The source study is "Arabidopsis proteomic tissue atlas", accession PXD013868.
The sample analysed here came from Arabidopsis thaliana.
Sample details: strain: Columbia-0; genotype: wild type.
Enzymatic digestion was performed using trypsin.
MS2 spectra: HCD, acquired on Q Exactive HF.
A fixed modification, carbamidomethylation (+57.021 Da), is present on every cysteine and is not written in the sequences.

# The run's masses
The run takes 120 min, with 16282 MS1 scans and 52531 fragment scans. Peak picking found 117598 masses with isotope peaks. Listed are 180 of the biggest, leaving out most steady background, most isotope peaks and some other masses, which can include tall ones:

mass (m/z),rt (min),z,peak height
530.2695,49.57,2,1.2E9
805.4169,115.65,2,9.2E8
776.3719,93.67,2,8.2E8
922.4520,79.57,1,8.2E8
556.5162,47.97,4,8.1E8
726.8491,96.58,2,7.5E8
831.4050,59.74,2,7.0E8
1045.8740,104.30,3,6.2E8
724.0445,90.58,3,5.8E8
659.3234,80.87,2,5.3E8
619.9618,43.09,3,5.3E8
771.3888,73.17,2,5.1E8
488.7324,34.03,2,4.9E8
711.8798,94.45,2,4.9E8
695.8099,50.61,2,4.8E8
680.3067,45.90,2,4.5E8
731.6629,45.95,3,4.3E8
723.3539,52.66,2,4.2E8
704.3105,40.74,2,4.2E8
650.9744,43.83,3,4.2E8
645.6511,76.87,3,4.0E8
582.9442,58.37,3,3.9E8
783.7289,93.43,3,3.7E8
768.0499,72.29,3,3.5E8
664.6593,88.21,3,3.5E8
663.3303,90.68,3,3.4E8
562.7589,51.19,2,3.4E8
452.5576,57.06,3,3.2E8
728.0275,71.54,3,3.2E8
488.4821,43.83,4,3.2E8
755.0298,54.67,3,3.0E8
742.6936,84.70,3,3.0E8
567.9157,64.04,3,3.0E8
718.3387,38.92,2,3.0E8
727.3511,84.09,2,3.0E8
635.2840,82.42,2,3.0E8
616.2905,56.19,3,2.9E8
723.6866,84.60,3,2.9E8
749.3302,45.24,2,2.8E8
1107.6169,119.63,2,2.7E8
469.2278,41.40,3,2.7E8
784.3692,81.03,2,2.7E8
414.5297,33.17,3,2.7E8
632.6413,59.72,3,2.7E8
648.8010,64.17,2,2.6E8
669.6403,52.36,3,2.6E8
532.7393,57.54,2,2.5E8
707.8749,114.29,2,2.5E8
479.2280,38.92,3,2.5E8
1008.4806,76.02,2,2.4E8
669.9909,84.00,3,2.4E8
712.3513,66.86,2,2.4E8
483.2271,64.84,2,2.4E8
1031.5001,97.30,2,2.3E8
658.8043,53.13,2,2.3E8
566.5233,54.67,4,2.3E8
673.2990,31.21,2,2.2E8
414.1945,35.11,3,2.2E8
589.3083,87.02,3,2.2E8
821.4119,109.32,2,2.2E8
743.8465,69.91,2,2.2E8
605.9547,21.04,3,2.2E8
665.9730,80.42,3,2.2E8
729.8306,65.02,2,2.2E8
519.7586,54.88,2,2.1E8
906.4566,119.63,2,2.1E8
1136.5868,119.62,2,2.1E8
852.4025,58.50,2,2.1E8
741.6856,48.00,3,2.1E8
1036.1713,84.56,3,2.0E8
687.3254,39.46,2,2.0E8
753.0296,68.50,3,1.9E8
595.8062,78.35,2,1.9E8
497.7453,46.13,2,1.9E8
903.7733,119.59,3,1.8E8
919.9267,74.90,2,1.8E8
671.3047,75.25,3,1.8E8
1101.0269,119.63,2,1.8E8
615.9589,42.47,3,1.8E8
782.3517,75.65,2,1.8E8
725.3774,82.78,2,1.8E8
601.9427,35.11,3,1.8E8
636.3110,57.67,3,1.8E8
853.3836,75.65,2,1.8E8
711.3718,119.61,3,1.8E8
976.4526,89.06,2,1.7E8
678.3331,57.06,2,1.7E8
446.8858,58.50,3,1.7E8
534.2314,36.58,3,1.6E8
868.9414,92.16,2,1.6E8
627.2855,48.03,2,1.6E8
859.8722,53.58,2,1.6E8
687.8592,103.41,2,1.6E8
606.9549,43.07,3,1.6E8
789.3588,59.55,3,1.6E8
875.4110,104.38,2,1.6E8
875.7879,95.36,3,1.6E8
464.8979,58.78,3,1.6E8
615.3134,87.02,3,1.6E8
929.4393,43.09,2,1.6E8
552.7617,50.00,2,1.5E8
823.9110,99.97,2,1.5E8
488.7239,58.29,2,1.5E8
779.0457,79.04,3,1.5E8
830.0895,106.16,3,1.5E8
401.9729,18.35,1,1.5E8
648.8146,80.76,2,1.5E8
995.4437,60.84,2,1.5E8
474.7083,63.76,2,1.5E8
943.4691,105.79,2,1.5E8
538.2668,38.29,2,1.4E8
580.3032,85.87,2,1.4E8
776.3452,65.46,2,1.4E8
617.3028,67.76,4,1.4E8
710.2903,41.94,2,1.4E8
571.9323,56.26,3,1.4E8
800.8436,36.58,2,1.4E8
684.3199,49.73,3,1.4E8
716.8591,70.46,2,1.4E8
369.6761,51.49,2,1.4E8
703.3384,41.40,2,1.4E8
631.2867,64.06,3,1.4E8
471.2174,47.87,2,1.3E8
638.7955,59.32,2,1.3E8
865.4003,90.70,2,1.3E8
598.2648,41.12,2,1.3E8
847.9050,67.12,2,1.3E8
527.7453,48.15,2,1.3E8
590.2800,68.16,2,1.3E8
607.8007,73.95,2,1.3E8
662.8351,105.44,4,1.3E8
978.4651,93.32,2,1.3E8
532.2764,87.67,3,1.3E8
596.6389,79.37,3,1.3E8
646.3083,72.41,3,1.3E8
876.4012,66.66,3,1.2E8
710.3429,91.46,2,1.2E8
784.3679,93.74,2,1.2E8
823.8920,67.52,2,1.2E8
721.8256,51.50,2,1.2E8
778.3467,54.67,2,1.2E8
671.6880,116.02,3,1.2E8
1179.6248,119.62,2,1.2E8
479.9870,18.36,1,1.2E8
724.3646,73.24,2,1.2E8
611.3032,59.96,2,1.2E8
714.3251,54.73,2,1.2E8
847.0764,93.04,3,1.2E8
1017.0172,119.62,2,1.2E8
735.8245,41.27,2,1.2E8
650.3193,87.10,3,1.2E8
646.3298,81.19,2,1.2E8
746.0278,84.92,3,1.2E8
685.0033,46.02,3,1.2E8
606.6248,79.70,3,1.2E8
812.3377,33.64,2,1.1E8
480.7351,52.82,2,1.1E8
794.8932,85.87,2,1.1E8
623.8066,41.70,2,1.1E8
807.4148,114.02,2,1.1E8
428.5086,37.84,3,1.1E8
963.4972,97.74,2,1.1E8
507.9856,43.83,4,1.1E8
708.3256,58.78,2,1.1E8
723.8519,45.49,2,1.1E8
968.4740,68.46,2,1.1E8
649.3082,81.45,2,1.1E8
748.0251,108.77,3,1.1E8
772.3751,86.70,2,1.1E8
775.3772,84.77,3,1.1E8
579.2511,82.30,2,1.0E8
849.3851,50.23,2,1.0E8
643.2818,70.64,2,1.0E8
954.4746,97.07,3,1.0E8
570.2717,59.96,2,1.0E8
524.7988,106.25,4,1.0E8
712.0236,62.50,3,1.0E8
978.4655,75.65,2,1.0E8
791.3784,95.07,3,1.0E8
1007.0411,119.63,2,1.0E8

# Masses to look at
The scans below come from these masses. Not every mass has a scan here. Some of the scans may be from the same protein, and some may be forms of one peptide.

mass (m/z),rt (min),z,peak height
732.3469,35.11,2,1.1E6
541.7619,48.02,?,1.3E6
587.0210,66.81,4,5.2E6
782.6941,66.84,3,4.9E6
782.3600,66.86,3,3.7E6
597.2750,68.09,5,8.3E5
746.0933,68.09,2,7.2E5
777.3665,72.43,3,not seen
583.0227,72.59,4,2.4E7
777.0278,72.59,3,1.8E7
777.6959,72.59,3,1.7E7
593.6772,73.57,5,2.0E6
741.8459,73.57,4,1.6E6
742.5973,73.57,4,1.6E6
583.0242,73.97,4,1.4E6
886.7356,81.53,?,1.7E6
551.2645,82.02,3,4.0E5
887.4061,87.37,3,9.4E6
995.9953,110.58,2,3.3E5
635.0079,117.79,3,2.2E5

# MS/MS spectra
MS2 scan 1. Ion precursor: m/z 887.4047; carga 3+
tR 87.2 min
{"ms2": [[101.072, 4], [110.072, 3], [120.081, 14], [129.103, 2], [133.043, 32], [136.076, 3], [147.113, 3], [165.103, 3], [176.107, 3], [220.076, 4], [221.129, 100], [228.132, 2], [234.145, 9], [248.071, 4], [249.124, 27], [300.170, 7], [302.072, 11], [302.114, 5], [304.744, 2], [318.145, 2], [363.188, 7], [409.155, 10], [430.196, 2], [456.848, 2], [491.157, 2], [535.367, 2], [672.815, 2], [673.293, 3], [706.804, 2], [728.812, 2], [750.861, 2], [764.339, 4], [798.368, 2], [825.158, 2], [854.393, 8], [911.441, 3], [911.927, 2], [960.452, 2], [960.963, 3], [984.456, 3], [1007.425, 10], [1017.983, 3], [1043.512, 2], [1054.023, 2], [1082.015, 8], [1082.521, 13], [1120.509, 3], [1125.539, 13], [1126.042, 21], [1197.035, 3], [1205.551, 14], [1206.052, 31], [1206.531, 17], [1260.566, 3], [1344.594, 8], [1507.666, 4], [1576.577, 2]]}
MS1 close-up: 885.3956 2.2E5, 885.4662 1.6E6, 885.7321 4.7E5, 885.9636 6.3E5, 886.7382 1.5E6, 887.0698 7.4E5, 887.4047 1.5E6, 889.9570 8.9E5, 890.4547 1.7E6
Suggested sequence: TFCSGADVLSLYHSINEGNTEESK as its M+2 isotope (confidence 0.99)
Protein: hypothetical protein (AT9943_LOCUS17250, A0A7G2F3W2)
What each peak is: 147.113 (y1) | 234.145 (y2) | 363.188 (y3) | 764.339 (y7) | 1007.425 (y9) | 1120.509 (y10) | 1344.594 (y12) | 672.815 (y12++) | 1507.666 (y13) | 854.393 (y15++) | 1017.983 (y18++) | 1082.015 (y20++) | 1125.539 (y21++) | 1205.551 (y22++) | 249.124 (b2) | 409.155 (b3) | 129.103 (y1-H2O) | 1197.035 (y22-NH3++) | 221.129 (a2) | 220.076 (int(CS-CO)) | 248.071 (int(CS)) | 110.072 (imm(H)) | 120.081 (imm(F)) | 133.043 (imm(C(cam))) | 136.076 (imm(Y)) | 1082.521 (y20++ 13C) | 1126.042 (y21++ 13C) | 1206.052 (y22++ 13C)

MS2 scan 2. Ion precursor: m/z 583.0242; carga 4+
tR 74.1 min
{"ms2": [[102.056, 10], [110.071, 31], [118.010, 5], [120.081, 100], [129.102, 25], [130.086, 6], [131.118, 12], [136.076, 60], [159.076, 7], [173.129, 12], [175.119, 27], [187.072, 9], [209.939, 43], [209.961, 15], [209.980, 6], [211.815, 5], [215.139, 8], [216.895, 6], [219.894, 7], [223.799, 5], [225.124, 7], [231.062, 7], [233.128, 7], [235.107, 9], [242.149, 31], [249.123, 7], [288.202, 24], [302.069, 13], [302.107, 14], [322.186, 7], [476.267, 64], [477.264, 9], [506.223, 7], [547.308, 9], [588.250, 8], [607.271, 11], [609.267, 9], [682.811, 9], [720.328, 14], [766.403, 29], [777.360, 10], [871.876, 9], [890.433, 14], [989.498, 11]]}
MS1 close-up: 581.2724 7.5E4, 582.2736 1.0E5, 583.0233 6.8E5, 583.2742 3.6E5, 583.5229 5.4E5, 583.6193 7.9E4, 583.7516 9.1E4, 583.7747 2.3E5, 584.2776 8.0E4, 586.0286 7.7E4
Suggested sequence: FDDTHLCNTHVVIDDAGMIR (confidence 0.90)
Protein: Deaminated glutathione amidase, chloroplastic/cytosolic (NLP2, Q94JV5)
What each peak is: 175.119 (y1) | 288.202 (y2) | 476.267 (y4) | 547.308 (y5) | 777.360 (y7) | 890.433 (y8) | 989.498 (y9) | 720.328 (b12++) | 235.107 (a2) | 159.076 (int(DA-CO)) | 187.072 (int(DA)) | 231.062 (int(DD)) | 110.071 (imm(H)) | 120.081 (imm(F))

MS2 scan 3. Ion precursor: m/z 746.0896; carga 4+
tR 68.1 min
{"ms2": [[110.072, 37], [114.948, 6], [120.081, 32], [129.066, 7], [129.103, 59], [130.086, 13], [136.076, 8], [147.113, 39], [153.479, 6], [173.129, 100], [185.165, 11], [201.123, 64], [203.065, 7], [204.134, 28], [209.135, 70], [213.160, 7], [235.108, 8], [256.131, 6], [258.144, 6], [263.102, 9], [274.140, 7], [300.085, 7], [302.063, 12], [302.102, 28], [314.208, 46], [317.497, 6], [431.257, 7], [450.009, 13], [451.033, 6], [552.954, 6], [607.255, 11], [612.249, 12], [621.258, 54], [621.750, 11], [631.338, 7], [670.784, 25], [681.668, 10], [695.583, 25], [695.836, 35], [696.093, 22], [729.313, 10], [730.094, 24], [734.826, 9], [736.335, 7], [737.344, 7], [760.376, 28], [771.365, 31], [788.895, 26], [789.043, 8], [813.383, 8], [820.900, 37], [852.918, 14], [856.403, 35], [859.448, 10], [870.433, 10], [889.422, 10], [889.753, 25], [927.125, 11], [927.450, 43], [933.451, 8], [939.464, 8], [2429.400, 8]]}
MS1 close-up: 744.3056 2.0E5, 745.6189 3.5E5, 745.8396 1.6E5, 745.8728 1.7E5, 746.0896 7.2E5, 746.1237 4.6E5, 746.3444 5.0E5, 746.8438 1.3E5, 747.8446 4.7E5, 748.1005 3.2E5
Suggested sequence: FDDTHLCNTHVVIDDAGM(+15.99)IRDTYQK as its M+1 isotope (confidence 0.70); alternatively FDDTHLCN(+0.98)THVVIDDAGM(+15.99)IRDTYQK (confidence 0.15)
A deamidated peptide is hard to tell from a heavier isotope of the unmodified one.
Protein: Deaminated glutathione amidase, chloroplastic/cytosolic (NLP2, Q94JV5)
What each peak is for the leading candidate: 147.113 (y1) | 771.365 (y13++) | 820.900 (y14++) | 870.433 (y15++) | 789.043 (y20+++) | 263.102 (b2) | 729.313 (b6) | 621.258 (b10++) | 670.784 (b11++) | 129.103 (y1-H2O) | 130.086 (y1-NH3) | 258.144 (y2-NH3) | 788.895 (y14-CH4SO++) | 612.249 (b10-H2O++) | 235.108 (a2) | 110.072 (imm(H)) | 120.081 (imm(F)) | 136.076 (imm(Y))

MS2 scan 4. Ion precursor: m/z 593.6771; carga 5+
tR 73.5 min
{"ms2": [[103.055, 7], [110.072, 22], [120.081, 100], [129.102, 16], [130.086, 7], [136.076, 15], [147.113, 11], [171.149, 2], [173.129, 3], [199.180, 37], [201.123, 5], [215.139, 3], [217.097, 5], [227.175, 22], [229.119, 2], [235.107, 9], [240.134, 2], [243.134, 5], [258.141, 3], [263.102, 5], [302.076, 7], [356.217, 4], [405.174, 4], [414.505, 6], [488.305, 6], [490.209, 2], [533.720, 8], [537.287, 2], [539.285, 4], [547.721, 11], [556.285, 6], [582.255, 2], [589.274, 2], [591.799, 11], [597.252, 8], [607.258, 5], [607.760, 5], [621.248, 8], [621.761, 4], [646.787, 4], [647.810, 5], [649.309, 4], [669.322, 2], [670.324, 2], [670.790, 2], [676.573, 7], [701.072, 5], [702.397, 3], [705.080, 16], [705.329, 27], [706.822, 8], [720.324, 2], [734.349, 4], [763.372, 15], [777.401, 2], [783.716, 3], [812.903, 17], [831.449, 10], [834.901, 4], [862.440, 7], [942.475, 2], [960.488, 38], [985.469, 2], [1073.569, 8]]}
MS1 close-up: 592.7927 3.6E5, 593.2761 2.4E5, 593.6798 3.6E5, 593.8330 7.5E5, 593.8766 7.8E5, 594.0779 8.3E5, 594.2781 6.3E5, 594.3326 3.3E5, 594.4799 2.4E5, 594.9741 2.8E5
Suggested sequence: FDDTHLCNTHVVIDDAGMIRDTYQK (confidence 0.90)
Protein: Deaminated glutathione amidase, chloroplastic/cytosolic (NLP2, Q94JV5)
What each peak is: 147.113 (y1) | 539.285 (y4) | 556.285 (y9++) | 591.799 (y10++) | 649.309 (y11++) | 706.822 (y12++) | 763.372 (y13++) | 812.903 (y14++) | 862.440 (y15++) | 783.716 (y20+++) | 263.102 (b2) | 621.248 (b10++) | 414.505 (b10+++) | 670.790 (b11++) | 720.324 (b12++) | 129.102 (y1-H2O) | 130.086 (y1-NH3) | 258.141 (y2-NH3) | 235.107 (a2) | 201.123 (int(ID-CO)) | 229.119 (int(ID)) | 110.072 (imm(H)) | 120.081 (imm(F)) | 136.076 (imm(Y))
Probably co-isolated: LLEEDVEVLK, 2+, precursor 593.83. Ions: 227.175 (b2) | 356.217 (b3) | 488.305 (y4) | 831.449 (y7) | 960.488 (y8) | 1073.569 (y9)

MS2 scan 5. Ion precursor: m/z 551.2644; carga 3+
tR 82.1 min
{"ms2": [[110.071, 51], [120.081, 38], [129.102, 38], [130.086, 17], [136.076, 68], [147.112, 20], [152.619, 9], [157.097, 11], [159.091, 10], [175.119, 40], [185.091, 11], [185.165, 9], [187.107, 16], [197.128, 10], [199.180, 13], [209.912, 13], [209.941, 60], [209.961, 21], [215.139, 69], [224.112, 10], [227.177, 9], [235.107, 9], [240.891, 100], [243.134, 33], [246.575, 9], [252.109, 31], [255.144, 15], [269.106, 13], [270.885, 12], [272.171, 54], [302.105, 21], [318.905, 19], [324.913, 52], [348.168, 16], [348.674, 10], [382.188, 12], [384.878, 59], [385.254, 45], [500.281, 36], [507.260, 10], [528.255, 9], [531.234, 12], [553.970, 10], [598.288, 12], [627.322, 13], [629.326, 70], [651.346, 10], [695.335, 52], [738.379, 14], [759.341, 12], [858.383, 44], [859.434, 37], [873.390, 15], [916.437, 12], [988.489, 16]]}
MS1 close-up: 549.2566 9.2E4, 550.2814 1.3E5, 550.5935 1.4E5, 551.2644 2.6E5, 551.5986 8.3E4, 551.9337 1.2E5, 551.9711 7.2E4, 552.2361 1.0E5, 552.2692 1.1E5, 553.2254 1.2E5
Suggested sequence: MHLFDVDVPGGSSYK (confidence 0.90)
Protein: Deaminated glutathione amidase, chloroplastic/cytosolic (NLP2, Q94JV5)
What each peak is: 147.112 (y1) | 598.288 (y6) | 695.335 (y7) | 348.168 (y7++) | 269.106 (b2) | 382.188 (b3) | 858.383 (b7) | 129.102 (y1-H2O) | 130.086 (y1-NH3) | 110.071 (imm(H)) | 120.081 (imm(F)) | 136.076 (imm(Y))

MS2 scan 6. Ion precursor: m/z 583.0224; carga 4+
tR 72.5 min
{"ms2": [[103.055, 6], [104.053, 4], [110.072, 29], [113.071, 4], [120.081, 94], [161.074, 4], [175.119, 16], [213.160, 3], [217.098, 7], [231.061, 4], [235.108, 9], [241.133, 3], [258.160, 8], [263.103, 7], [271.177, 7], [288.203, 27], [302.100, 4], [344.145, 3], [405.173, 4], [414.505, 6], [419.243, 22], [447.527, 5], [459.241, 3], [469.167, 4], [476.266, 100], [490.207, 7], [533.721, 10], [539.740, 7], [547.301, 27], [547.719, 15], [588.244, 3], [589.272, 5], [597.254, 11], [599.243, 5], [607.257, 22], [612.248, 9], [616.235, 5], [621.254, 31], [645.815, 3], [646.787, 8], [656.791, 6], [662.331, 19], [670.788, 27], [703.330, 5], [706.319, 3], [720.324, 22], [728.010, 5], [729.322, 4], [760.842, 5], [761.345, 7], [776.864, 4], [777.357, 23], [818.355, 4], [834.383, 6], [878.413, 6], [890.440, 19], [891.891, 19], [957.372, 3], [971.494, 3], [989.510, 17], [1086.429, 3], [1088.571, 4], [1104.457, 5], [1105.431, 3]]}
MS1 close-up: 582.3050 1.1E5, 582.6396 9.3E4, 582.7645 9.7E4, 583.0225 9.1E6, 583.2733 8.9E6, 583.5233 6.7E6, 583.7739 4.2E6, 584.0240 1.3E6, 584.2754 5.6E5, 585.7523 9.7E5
Same precursor as scan 2, but 2 min earlier. Shared peaks include scan 2's b12++, y1, y2, y4, y5, y7, y8 and y9.
Suggested sequence: FDDTHLCNTHVVIDDAGMIR (confidence 0.99)
Protein: Deaminated glutathione amidase, chloroplastic/cytosolic (NLP2, Q94JV5)
What each peak is: 175.119 (y1) | 288.203 (y2) | 419.243 (y3) | 476.266 (y4) | 547.301 (y5) | 662.331 (y6) | 777.357 (y7) | 890.440 (y8) | 989.510 (y9) | 1088.571 (y10) | 728.010 (y19+++) | 263.103 (b2) | 616.235 (b5) | 729.322 (b6) | 621.254 (b10++) | 414.505 (b10+++) | 670.788 (b11++) | 447.527 (b11+++) | 720.324 (b12++) | 776.864 (b13++) | 834.383 (b14++) | 891.891 (b15++) | 271.177 (y2-NH3) | 459.241 (y4-NH3) | 971.494 (y9-H2O) | 1086.429 (b9-H2O) | 612.248 (b10-H2O++) | 235.108 (a2) | 588.244 (a5) | 213.160 (int(VI)) | 231.061 (int(DD)) | 302.100 (int(DDA)) | 344.145 (int(IDD)) | 469.167 (int(DDTH)) | 104.053 (imm(M)) | 110.072 (imm(H)) | 120.081 (imm(F))

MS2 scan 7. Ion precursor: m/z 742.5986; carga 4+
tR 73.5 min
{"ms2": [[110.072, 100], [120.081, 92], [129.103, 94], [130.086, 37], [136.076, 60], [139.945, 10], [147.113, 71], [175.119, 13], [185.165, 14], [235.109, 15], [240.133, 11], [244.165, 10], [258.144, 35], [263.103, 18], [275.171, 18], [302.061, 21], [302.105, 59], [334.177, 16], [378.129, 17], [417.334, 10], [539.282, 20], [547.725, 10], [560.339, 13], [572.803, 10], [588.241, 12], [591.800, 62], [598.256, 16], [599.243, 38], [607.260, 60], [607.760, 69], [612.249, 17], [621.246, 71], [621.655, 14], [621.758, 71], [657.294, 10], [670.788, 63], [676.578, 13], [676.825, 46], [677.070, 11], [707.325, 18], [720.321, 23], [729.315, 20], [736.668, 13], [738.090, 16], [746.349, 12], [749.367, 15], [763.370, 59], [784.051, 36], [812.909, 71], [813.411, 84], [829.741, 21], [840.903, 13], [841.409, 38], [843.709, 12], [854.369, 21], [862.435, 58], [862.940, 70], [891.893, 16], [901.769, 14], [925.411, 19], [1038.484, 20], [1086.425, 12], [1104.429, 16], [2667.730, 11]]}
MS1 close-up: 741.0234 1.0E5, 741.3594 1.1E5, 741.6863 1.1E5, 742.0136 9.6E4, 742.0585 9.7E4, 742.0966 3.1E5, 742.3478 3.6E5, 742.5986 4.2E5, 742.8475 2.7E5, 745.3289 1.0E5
Suggested sequence: FDDTHLCNTHVVIDDAGMIRDTYQK as its M+3 isotope (confidence 0.90)
Protein: Deaminated glutathione amidase, chloroplastic/cytosolic (NLP2, Q94JV5)
What each peak is: 147.113 (y1) | 275.171 (y2) | 539.282 (y4) | 591.800 (y10++) | 763.370 (y13++) | 812.909 (y14++) | 862.435 (y15++) | 263.103 (b2) | 378.129 (b3) | 729.315 (b6) | 670.788 (b11++) | 720.321 (b12++) | 891.893 (b15++) | 129.103 (y1-H2O) | 130.086 (y1-NH3) | 258.144 (y2-NH3) | 1086.425 (b9-H2O) | 612.249 (b10-H2O++) | 235.109 (a2) | 110.072 (imm(H)) | 120.081 (imm(F)) | 136.076 (imm(Y)) | 813.411 (y14++ 13C) | 862.940 (y15++ 13C)

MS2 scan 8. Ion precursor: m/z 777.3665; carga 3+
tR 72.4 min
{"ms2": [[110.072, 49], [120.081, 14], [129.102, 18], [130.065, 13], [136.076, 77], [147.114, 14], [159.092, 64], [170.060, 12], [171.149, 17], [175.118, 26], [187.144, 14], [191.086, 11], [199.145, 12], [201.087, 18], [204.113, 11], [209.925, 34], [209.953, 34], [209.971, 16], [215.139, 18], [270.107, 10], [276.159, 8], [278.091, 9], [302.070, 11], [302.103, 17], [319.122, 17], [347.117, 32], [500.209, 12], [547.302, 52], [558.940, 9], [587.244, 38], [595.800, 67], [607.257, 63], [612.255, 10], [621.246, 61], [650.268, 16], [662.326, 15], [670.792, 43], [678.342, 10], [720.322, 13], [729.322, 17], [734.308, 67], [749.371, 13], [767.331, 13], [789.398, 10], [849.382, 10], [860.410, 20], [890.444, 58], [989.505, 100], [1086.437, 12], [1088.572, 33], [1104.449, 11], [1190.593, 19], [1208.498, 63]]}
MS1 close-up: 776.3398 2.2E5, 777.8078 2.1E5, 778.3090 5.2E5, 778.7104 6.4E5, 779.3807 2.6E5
Suggested sequence: FDDTHLCNTHVVIDDAGMIR as its M+1 isotope (confidence 0.90)
Protein: Deaminated glutathione amidase, chloroplastic/cytosolic (NLP2, Q94JV5)
What each peak is: 175.118 (y1) | 547.302 (y5) | 662.326 (y6) | 890.444 (y8) | 989.505 (y9) | 1088.572 (y10) | 729.322 (b6) | 1104.449 (b9) | 621.246 (b10++) | 670.792 (b11++) | 720.322 (b12++) | 1086.437 (b9-H2O) | 612.255 (b10-H2O++) | 110.072 (imm(H)) | 120.081 (imm(F))

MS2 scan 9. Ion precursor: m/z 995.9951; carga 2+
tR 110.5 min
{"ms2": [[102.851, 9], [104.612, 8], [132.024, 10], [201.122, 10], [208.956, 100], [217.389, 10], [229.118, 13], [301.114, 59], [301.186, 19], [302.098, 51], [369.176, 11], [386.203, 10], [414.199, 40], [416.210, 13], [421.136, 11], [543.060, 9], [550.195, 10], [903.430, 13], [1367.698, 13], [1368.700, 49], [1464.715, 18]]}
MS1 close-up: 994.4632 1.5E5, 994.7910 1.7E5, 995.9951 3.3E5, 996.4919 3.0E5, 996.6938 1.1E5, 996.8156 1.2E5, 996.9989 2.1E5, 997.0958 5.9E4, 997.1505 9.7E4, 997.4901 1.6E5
Suggested sequence: ANDILGYDLLDICVN(+0.98)GPK (confidence 0.90)
Protein: EMBRYO DEFECTIVE 3147 (EMB3147, Q8RU07)
What each peak is: 301.186 (y3) | 416.210 (y4) | 903.430 (y8) | 1464.715 (y13) | 301.114 (b3) | 414.199 (b4) | 386.203 (a4) | 369.176 (int(VN(+0.98)GP))

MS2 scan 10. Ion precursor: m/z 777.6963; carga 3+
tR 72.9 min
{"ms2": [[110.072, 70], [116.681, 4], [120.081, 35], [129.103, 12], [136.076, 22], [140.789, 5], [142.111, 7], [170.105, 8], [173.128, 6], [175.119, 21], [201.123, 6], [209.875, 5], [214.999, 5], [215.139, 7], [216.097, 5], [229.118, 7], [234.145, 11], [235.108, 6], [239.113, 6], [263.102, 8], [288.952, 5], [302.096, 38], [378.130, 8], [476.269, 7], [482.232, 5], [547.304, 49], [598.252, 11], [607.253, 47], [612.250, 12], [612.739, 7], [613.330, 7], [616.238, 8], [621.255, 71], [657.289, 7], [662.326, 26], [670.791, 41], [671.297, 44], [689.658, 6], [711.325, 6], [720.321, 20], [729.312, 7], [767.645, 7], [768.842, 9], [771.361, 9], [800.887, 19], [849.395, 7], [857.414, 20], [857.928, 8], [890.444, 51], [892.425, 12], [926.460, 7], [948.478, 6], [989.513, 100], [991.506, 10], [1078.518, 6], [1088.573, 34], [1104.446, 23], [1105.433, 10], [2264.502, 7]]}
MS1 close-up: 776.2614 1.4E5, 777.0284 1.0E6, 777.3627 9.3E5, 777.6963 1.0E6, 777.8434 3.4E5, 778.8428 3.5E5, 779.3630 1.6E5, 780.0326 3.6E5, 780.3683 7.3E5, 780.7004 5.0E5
Suggested sequence: FDDTHLCNTHVVIDDAGMIR as its M+2 isotope (confidence 0.99)
Protein: Deaminated glutathione amidase, chloroplastic/cytosolic (NLP2, Q94JV5)
What each peak is: 175.119 (y1) | 476.269 (y4) | 547.304 (y5) | 662.326 (y6) | 890.444 (y8) | 989.513 (y9) | 1088.573 (y10) | 613.330 (y11++) | 800.887 (y14++) | 857.414 (y15++) | 263.102 (b2) | 378.130 (b3) | 616.238 (b5) | 729.312 (b6) | 1104.446 (b9) | 621.255 (b10++) | 670.791 (b11++) | 720.321 (b12++) | 612.250 (b10-H2O++) | 612.739 (b10-NH3++) | 711.325 (b12-H2O++) | 235.108 (a2) | 771.361 (precursor-NH3+++) | 201.123 (int(ID-CO)) | 216.097 (int(NT)) | 229.118 (int(ID)) | 239.113 (int(TH)) | 110.072 (imm(H)) | 120.081 (imm(F)) | 671.297 (b11++ 13C)

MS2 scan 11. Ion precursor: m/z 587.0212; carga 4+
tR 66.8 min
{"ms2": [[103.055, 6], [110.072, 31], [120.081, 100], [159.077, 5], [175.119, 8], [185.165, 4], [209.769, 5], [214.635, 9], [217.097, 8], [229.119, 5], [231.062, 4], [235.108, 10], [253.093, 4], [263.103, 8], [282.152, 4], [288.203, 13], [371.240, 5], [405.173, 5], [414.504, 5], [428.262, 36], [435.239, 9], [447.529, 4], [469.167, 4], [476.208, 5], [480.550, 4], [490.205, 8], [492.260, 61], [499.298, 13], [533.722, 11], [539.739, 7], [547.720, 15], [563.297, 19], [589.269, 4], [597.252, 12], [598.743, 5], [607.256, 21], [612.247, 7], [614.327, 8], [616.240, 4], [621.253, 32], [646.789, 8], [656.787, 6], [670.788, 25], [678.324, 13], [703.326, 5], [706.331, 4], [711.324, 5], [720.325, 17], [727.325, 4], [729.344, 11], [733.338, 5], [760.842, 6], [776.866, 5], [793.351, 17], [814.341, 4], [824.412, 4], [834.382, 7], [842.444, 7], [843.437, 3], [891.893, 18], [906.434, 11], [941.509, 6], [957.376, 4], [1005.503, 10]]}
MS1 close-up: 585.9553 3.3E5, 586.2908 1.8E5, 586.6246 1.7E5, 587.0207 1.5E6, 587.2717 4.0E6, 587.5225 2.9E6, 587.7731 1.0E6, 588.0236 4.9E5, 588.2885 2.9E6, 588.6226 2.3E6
Compared with scan 2, the neutral mass is about 15.99 Da heavier. The peaks in common include scan 2's b12++, y1 and y2. Moved by the same mass: that scan's y4 to 492.260, y5 to 563.297, y7 to 793.351, y8 to 906.434, y9 to 1005.503.
Suggested sequence: FDDTHLCNTHVVIDDAGM(+15.99)IR (confidence 0.99)
Protein: Deaminated glutathione amidase, chloroplastic/cytosolic (NLP2, Q94JV5)
What each peak is: 175.119 (y1) | 288.203 (y2) | 435.239 (y3) | 492.260 (y4) | 563.297 (y5) | 282.152 (y5++) | 678.324 (y6) | 793.351 (y7) | 906.434 (y8) | 1005.503 (y9) | 733.338 (y19+++) | 263.103 (b2) | 616.240 (b5) | 621.253 (b10++) | 414.504 (b10+++) | 670.788 (b11++) | 447.529 (b11+++) | 720.325 (b12++) | 480.550 (b12+++) | 776.866 (b13++) | 834.382 (b14++) | 891.893 (b15++) | 371.240 (y3-CH4SO) | 428.262 (y4-CH4SO) | 499.298 (y5-CH4SO) | 614.327 (y6-CH4SO) | 941.509 (y9-CH4SO) | 612.247 (b10-H2O++) | 711.324 (b12-H2O++) | 235.108 (a2) | 229.119 (int(ID)) | 231.062 (int(DD)) | 469.167 (int(DDTH)) | 110.072 (imm(H)) | 120.081 (imm(F))

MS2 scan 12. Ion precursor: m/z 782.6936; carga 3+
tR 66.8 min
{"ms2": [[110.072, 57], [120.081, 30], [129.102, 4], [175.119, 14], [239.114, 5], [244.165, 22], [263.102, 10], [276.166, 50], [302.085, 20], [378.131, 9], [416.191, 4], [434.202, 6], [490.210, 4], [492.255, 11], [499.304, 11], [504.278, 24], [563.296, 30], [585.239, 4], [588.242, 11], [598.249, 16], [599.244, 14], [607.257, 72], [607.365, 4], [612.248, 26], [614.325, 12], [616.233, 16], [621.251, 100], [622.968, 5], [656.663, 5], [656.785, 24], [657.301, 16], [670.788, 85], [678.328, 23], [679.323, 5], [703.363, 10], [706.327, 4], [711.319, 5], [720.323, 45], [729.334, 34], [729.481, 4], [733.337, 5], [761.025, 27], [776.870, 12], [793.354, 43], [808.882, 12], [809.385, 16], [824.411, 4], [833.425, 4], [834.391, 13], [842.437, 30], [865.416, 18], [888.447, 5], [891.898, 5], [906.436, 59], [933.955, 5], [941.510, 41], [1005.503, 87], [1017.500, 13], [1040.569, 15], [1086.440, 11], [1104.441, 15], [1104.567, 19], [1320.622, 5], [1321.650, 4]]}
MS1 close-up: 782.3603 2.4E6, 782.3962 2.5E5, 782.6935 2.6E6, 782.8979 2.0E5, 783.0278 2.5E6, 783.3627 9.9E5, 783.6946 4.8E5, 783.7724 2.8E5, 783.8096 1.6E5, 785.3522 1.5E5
Suggested sequence: FDDTHLCNTHVVIDDAGM(+15.99)IR as its M+1 isotope (confidence 0.99)
Protein: Deaminated glutathione amidase, chloroplastic/cytosolic (NLP2, Q94JV5)
What each peak is: 175.119 (y1) | 492.255 (y4) | 563.296 (y5) | 678.328 (y6) | 793.354 (y7) | 906.436 (y8) | 1005.503 (y9) | 1104.567 (y10) | 808.882 (y14++) | 865.416 (y15++) | 933.955 (y16++) | 733.337 (y19+++) | 263.102 (b2) | 378.131 (b3) | 616.233 (b5) | 729.334 (b6) | 1104.441 (b9) | 621.251 (b10++) | 670.788 (b11++) | 720.323 (b12++) | 776.870 (b13++) | 834.391 (b14++) | 891.898 (b15++) | 614.325 (y6-CH4SO) | 842.437 (y8-CH4SO) | 941.510 (y9-CH4SO) | 1040.569 (y10-CH4SO) | 833.425 (y15-CH4SO++) | 711.319 (b6-H2O) | 1086.440 (b9-H2O) | 612.248 (b10-H2O++) | 588.242 (a5) | 761.025 (precursor-CH4SO+++) | 239.114 (int(TH)) | 110.072 (imm(H)) | 120.081 (imm(F)) | 809.385 (y14++ 13C)

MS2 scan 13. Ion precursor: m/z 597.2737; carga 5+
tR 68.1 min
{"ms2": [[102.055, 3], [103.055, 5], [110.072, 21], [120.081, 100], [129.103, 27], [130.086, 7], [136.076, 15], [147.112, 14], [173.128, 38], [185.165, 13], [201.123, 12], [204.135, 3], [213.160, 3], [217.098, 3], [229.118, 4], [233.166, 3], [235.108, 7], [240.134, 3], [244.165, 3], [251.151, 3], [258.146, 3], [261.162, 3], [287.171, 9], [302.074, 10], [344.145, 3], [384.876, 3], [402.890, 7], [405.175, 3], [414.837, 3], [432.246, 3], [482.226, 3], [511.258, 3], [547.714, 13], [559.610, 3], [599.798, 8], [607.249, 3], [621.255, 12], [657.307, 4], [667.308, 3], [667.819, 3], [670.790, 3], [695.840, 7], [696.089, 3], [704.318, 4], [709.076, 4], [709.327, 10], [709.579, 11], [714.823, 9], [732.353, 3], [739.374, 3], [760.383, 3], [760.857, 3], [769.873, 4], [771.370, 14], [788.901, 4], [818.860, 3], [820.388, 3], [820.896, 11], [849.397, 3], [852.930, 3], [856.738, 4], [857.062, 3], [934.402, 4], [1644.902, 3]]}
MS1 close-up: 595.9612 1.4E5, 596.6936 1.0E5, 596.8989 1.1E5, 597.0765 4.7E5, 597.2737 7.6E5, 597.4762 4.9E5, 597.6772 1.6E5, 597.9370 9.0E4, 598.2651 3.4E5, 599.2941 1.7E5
Suggested sequence: FDDTHLCNTHVVIDDAGM(+15.99)IRDTYQK as its M+2 isotope (confidence 0.80); alternatively FDDTHLCN(+0.98)THVVIDDAGM(+15.99)IRDTYQK as its M+1 isotope (confidence 0.10)
A deamidated peptide is hard to tell from a heavier isotope of the unmodified one.
Protein: Deaminated glutathione amidase, chloroplastic/cytosolic (NLP2, Q94JV5)
What each peak is for the leading candidate: 147.112 (y1) | 599.798 (y10++) | 657.307 (y11++) | 714.823 (y12++) | 771.370 (y13++) | 820.896 (y14++) | 621.255 (b10++) | 670.790 (b11++) | 129.103 (y1-H2O) | 130.086 (y1-NH3) | 258.146 (y2-NH3) | 788.901 (y14-CH4SO++) | 235.108 (a2) | 185.165 (int(VI-CO)) | 201.123 (int(ID-CO)) | 213.160 (int(VI)) | 229.118 (int(ID)) | 251.151 (int(HL)) | 344.145 (int(IDD)) | 110.072 (imm(H)) | 120.081 (imm(F)) | 136.076 (imm(Y))

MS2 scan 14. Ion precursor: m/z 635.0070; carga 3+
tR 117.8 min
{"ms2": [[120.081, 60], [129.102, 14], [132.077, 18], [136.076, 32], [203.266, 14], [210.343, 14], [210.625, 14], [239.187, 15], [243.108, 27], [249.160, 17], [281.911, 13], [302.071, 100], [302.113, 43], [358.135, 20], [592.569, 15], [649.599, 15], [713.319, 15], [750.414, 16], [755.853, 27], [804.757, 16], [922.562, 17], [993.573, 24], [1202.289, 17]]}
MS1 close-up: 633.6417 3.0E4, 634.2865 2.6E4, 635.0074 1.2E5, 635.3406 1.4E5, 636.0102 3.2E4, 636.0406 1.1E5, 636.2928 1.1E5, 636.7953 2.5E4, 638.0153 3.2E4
Suggested sequence: NQDLYYLAADVIHIVR (confidence 0.90)
Protein: Purple acid phosphatase 13 (PAP13, O48840)
What each peak is: 922.562 (y8) | 993.573 (y9) | 243.108 (b2) | 358.135 (b3) | 136.076 (imm(Y))

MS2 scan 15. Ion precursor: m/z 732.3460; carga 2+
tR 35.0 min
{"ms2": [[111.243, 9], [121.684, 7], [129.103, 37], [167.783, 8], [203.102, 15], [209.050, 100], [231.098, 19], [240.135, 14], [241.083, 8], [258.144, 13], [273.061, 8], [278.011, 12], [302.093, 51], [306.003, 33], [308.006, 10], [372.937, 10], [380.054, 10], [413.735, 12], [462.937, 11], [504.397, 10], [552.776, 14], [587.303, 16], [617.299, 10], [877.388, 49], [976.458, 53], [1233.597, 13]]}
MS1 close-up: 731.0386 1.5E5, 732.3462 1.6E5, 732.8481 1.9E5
Suggested sequence: TEEKVEEDDLTR (confidence 0.90)
Protein: ESCRT-related protein CHMP1A (CHMP1A, Q8LE58)
What each peak is: 877.388 (y7) | 976.458 (y8) | 552.776 (y9++) | 1233.597 (y10) | 617.299 (y10++) | 231.098 (b2) | 587.303 (b5) | 203.102 (a2)

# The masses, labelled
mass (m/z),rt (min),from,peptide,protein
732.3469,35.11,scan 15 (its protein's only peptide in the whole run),TEEKVEEDDLTR,CHMP1A (rests on one peptide)
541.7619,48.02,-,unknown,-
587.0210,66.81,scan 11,FDDTHLCNTHVVIDDAGM(+15.99)IR,NLP2
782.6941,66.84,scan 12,FDDTHLCNTHVVIDDAGM(+15.99)IR as its M+1 isotope,NLP2
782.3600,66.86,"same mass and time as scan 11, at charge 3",FDDTHLCNTHVVIDDAGM(+15.99)IR,NLP2
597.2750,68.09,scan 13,FDDTHLCNTHVVIDDAGM(+15.99)IRDTYQK as its M+2 isotope (uncertain),NLP2
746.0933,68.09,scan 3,FDDTHLCNTHVVIDDAGM(+15.99)IRDTYQK as its M+1 isotope (uncertain),NLP2
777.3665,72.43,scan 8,FDDTHLCNTHVVIDDAGMIR as its M+1 isotope,NLP2
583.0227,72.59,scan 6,FDDTHLCNTHVVIDDAGMIR,NLP2
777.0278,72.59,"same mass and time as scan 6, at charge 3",FDDTHLCNTHVVIDDAGMIR,NLP2
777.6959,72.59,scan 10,FDDTHLCNTHVVIDDAGMIR as its M+2 isotope,NLP2
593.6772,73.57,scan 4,FDDTHLCNTHVVIDDAGMIRDTYQK,NLP2
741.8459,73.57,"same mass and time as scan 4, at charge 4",FDDTHLCNTHVVIDDAGMIRDTYQK,NLP2
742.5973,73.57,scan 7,FDDTHLCNTHVVIDDAGMIRDTYQK as its M+3 isotope,NLP2
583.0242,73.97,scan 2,FDDTHLCNTHVVIDDAGMIR,NLP2
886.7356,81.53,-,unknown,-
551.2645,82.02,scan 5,MHLFDVDVPGGSSYK,NLP2
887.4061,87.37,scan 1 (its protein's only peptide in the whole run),TFCSGADVLSLYHSINEGNTEESK as its M+2 isotope,hypothetical protein (A0A7G2F3W2) (rests on one peptide)
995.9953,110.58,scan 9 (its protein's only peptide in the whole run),ANDILGYDLLDICVN(+0.98)GPK,EMBRYO DEFECTIVE 3147 (Q8RU07) (rests on one peptide)
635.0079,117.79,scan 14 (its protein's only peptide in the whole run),NQDLYYLAADVIHIVR,PAP13 (rests on one peptide)

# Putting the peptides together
- Scans 2, 3, 4, 5, 6, 7, 8, 10, 11, 12 and 13: 3 peptides of Deaminated glutathione amidase, chloroplastic/cytosolic (NLP2, Q94JV5). These scans cover residues 123-162 of its 307 residues.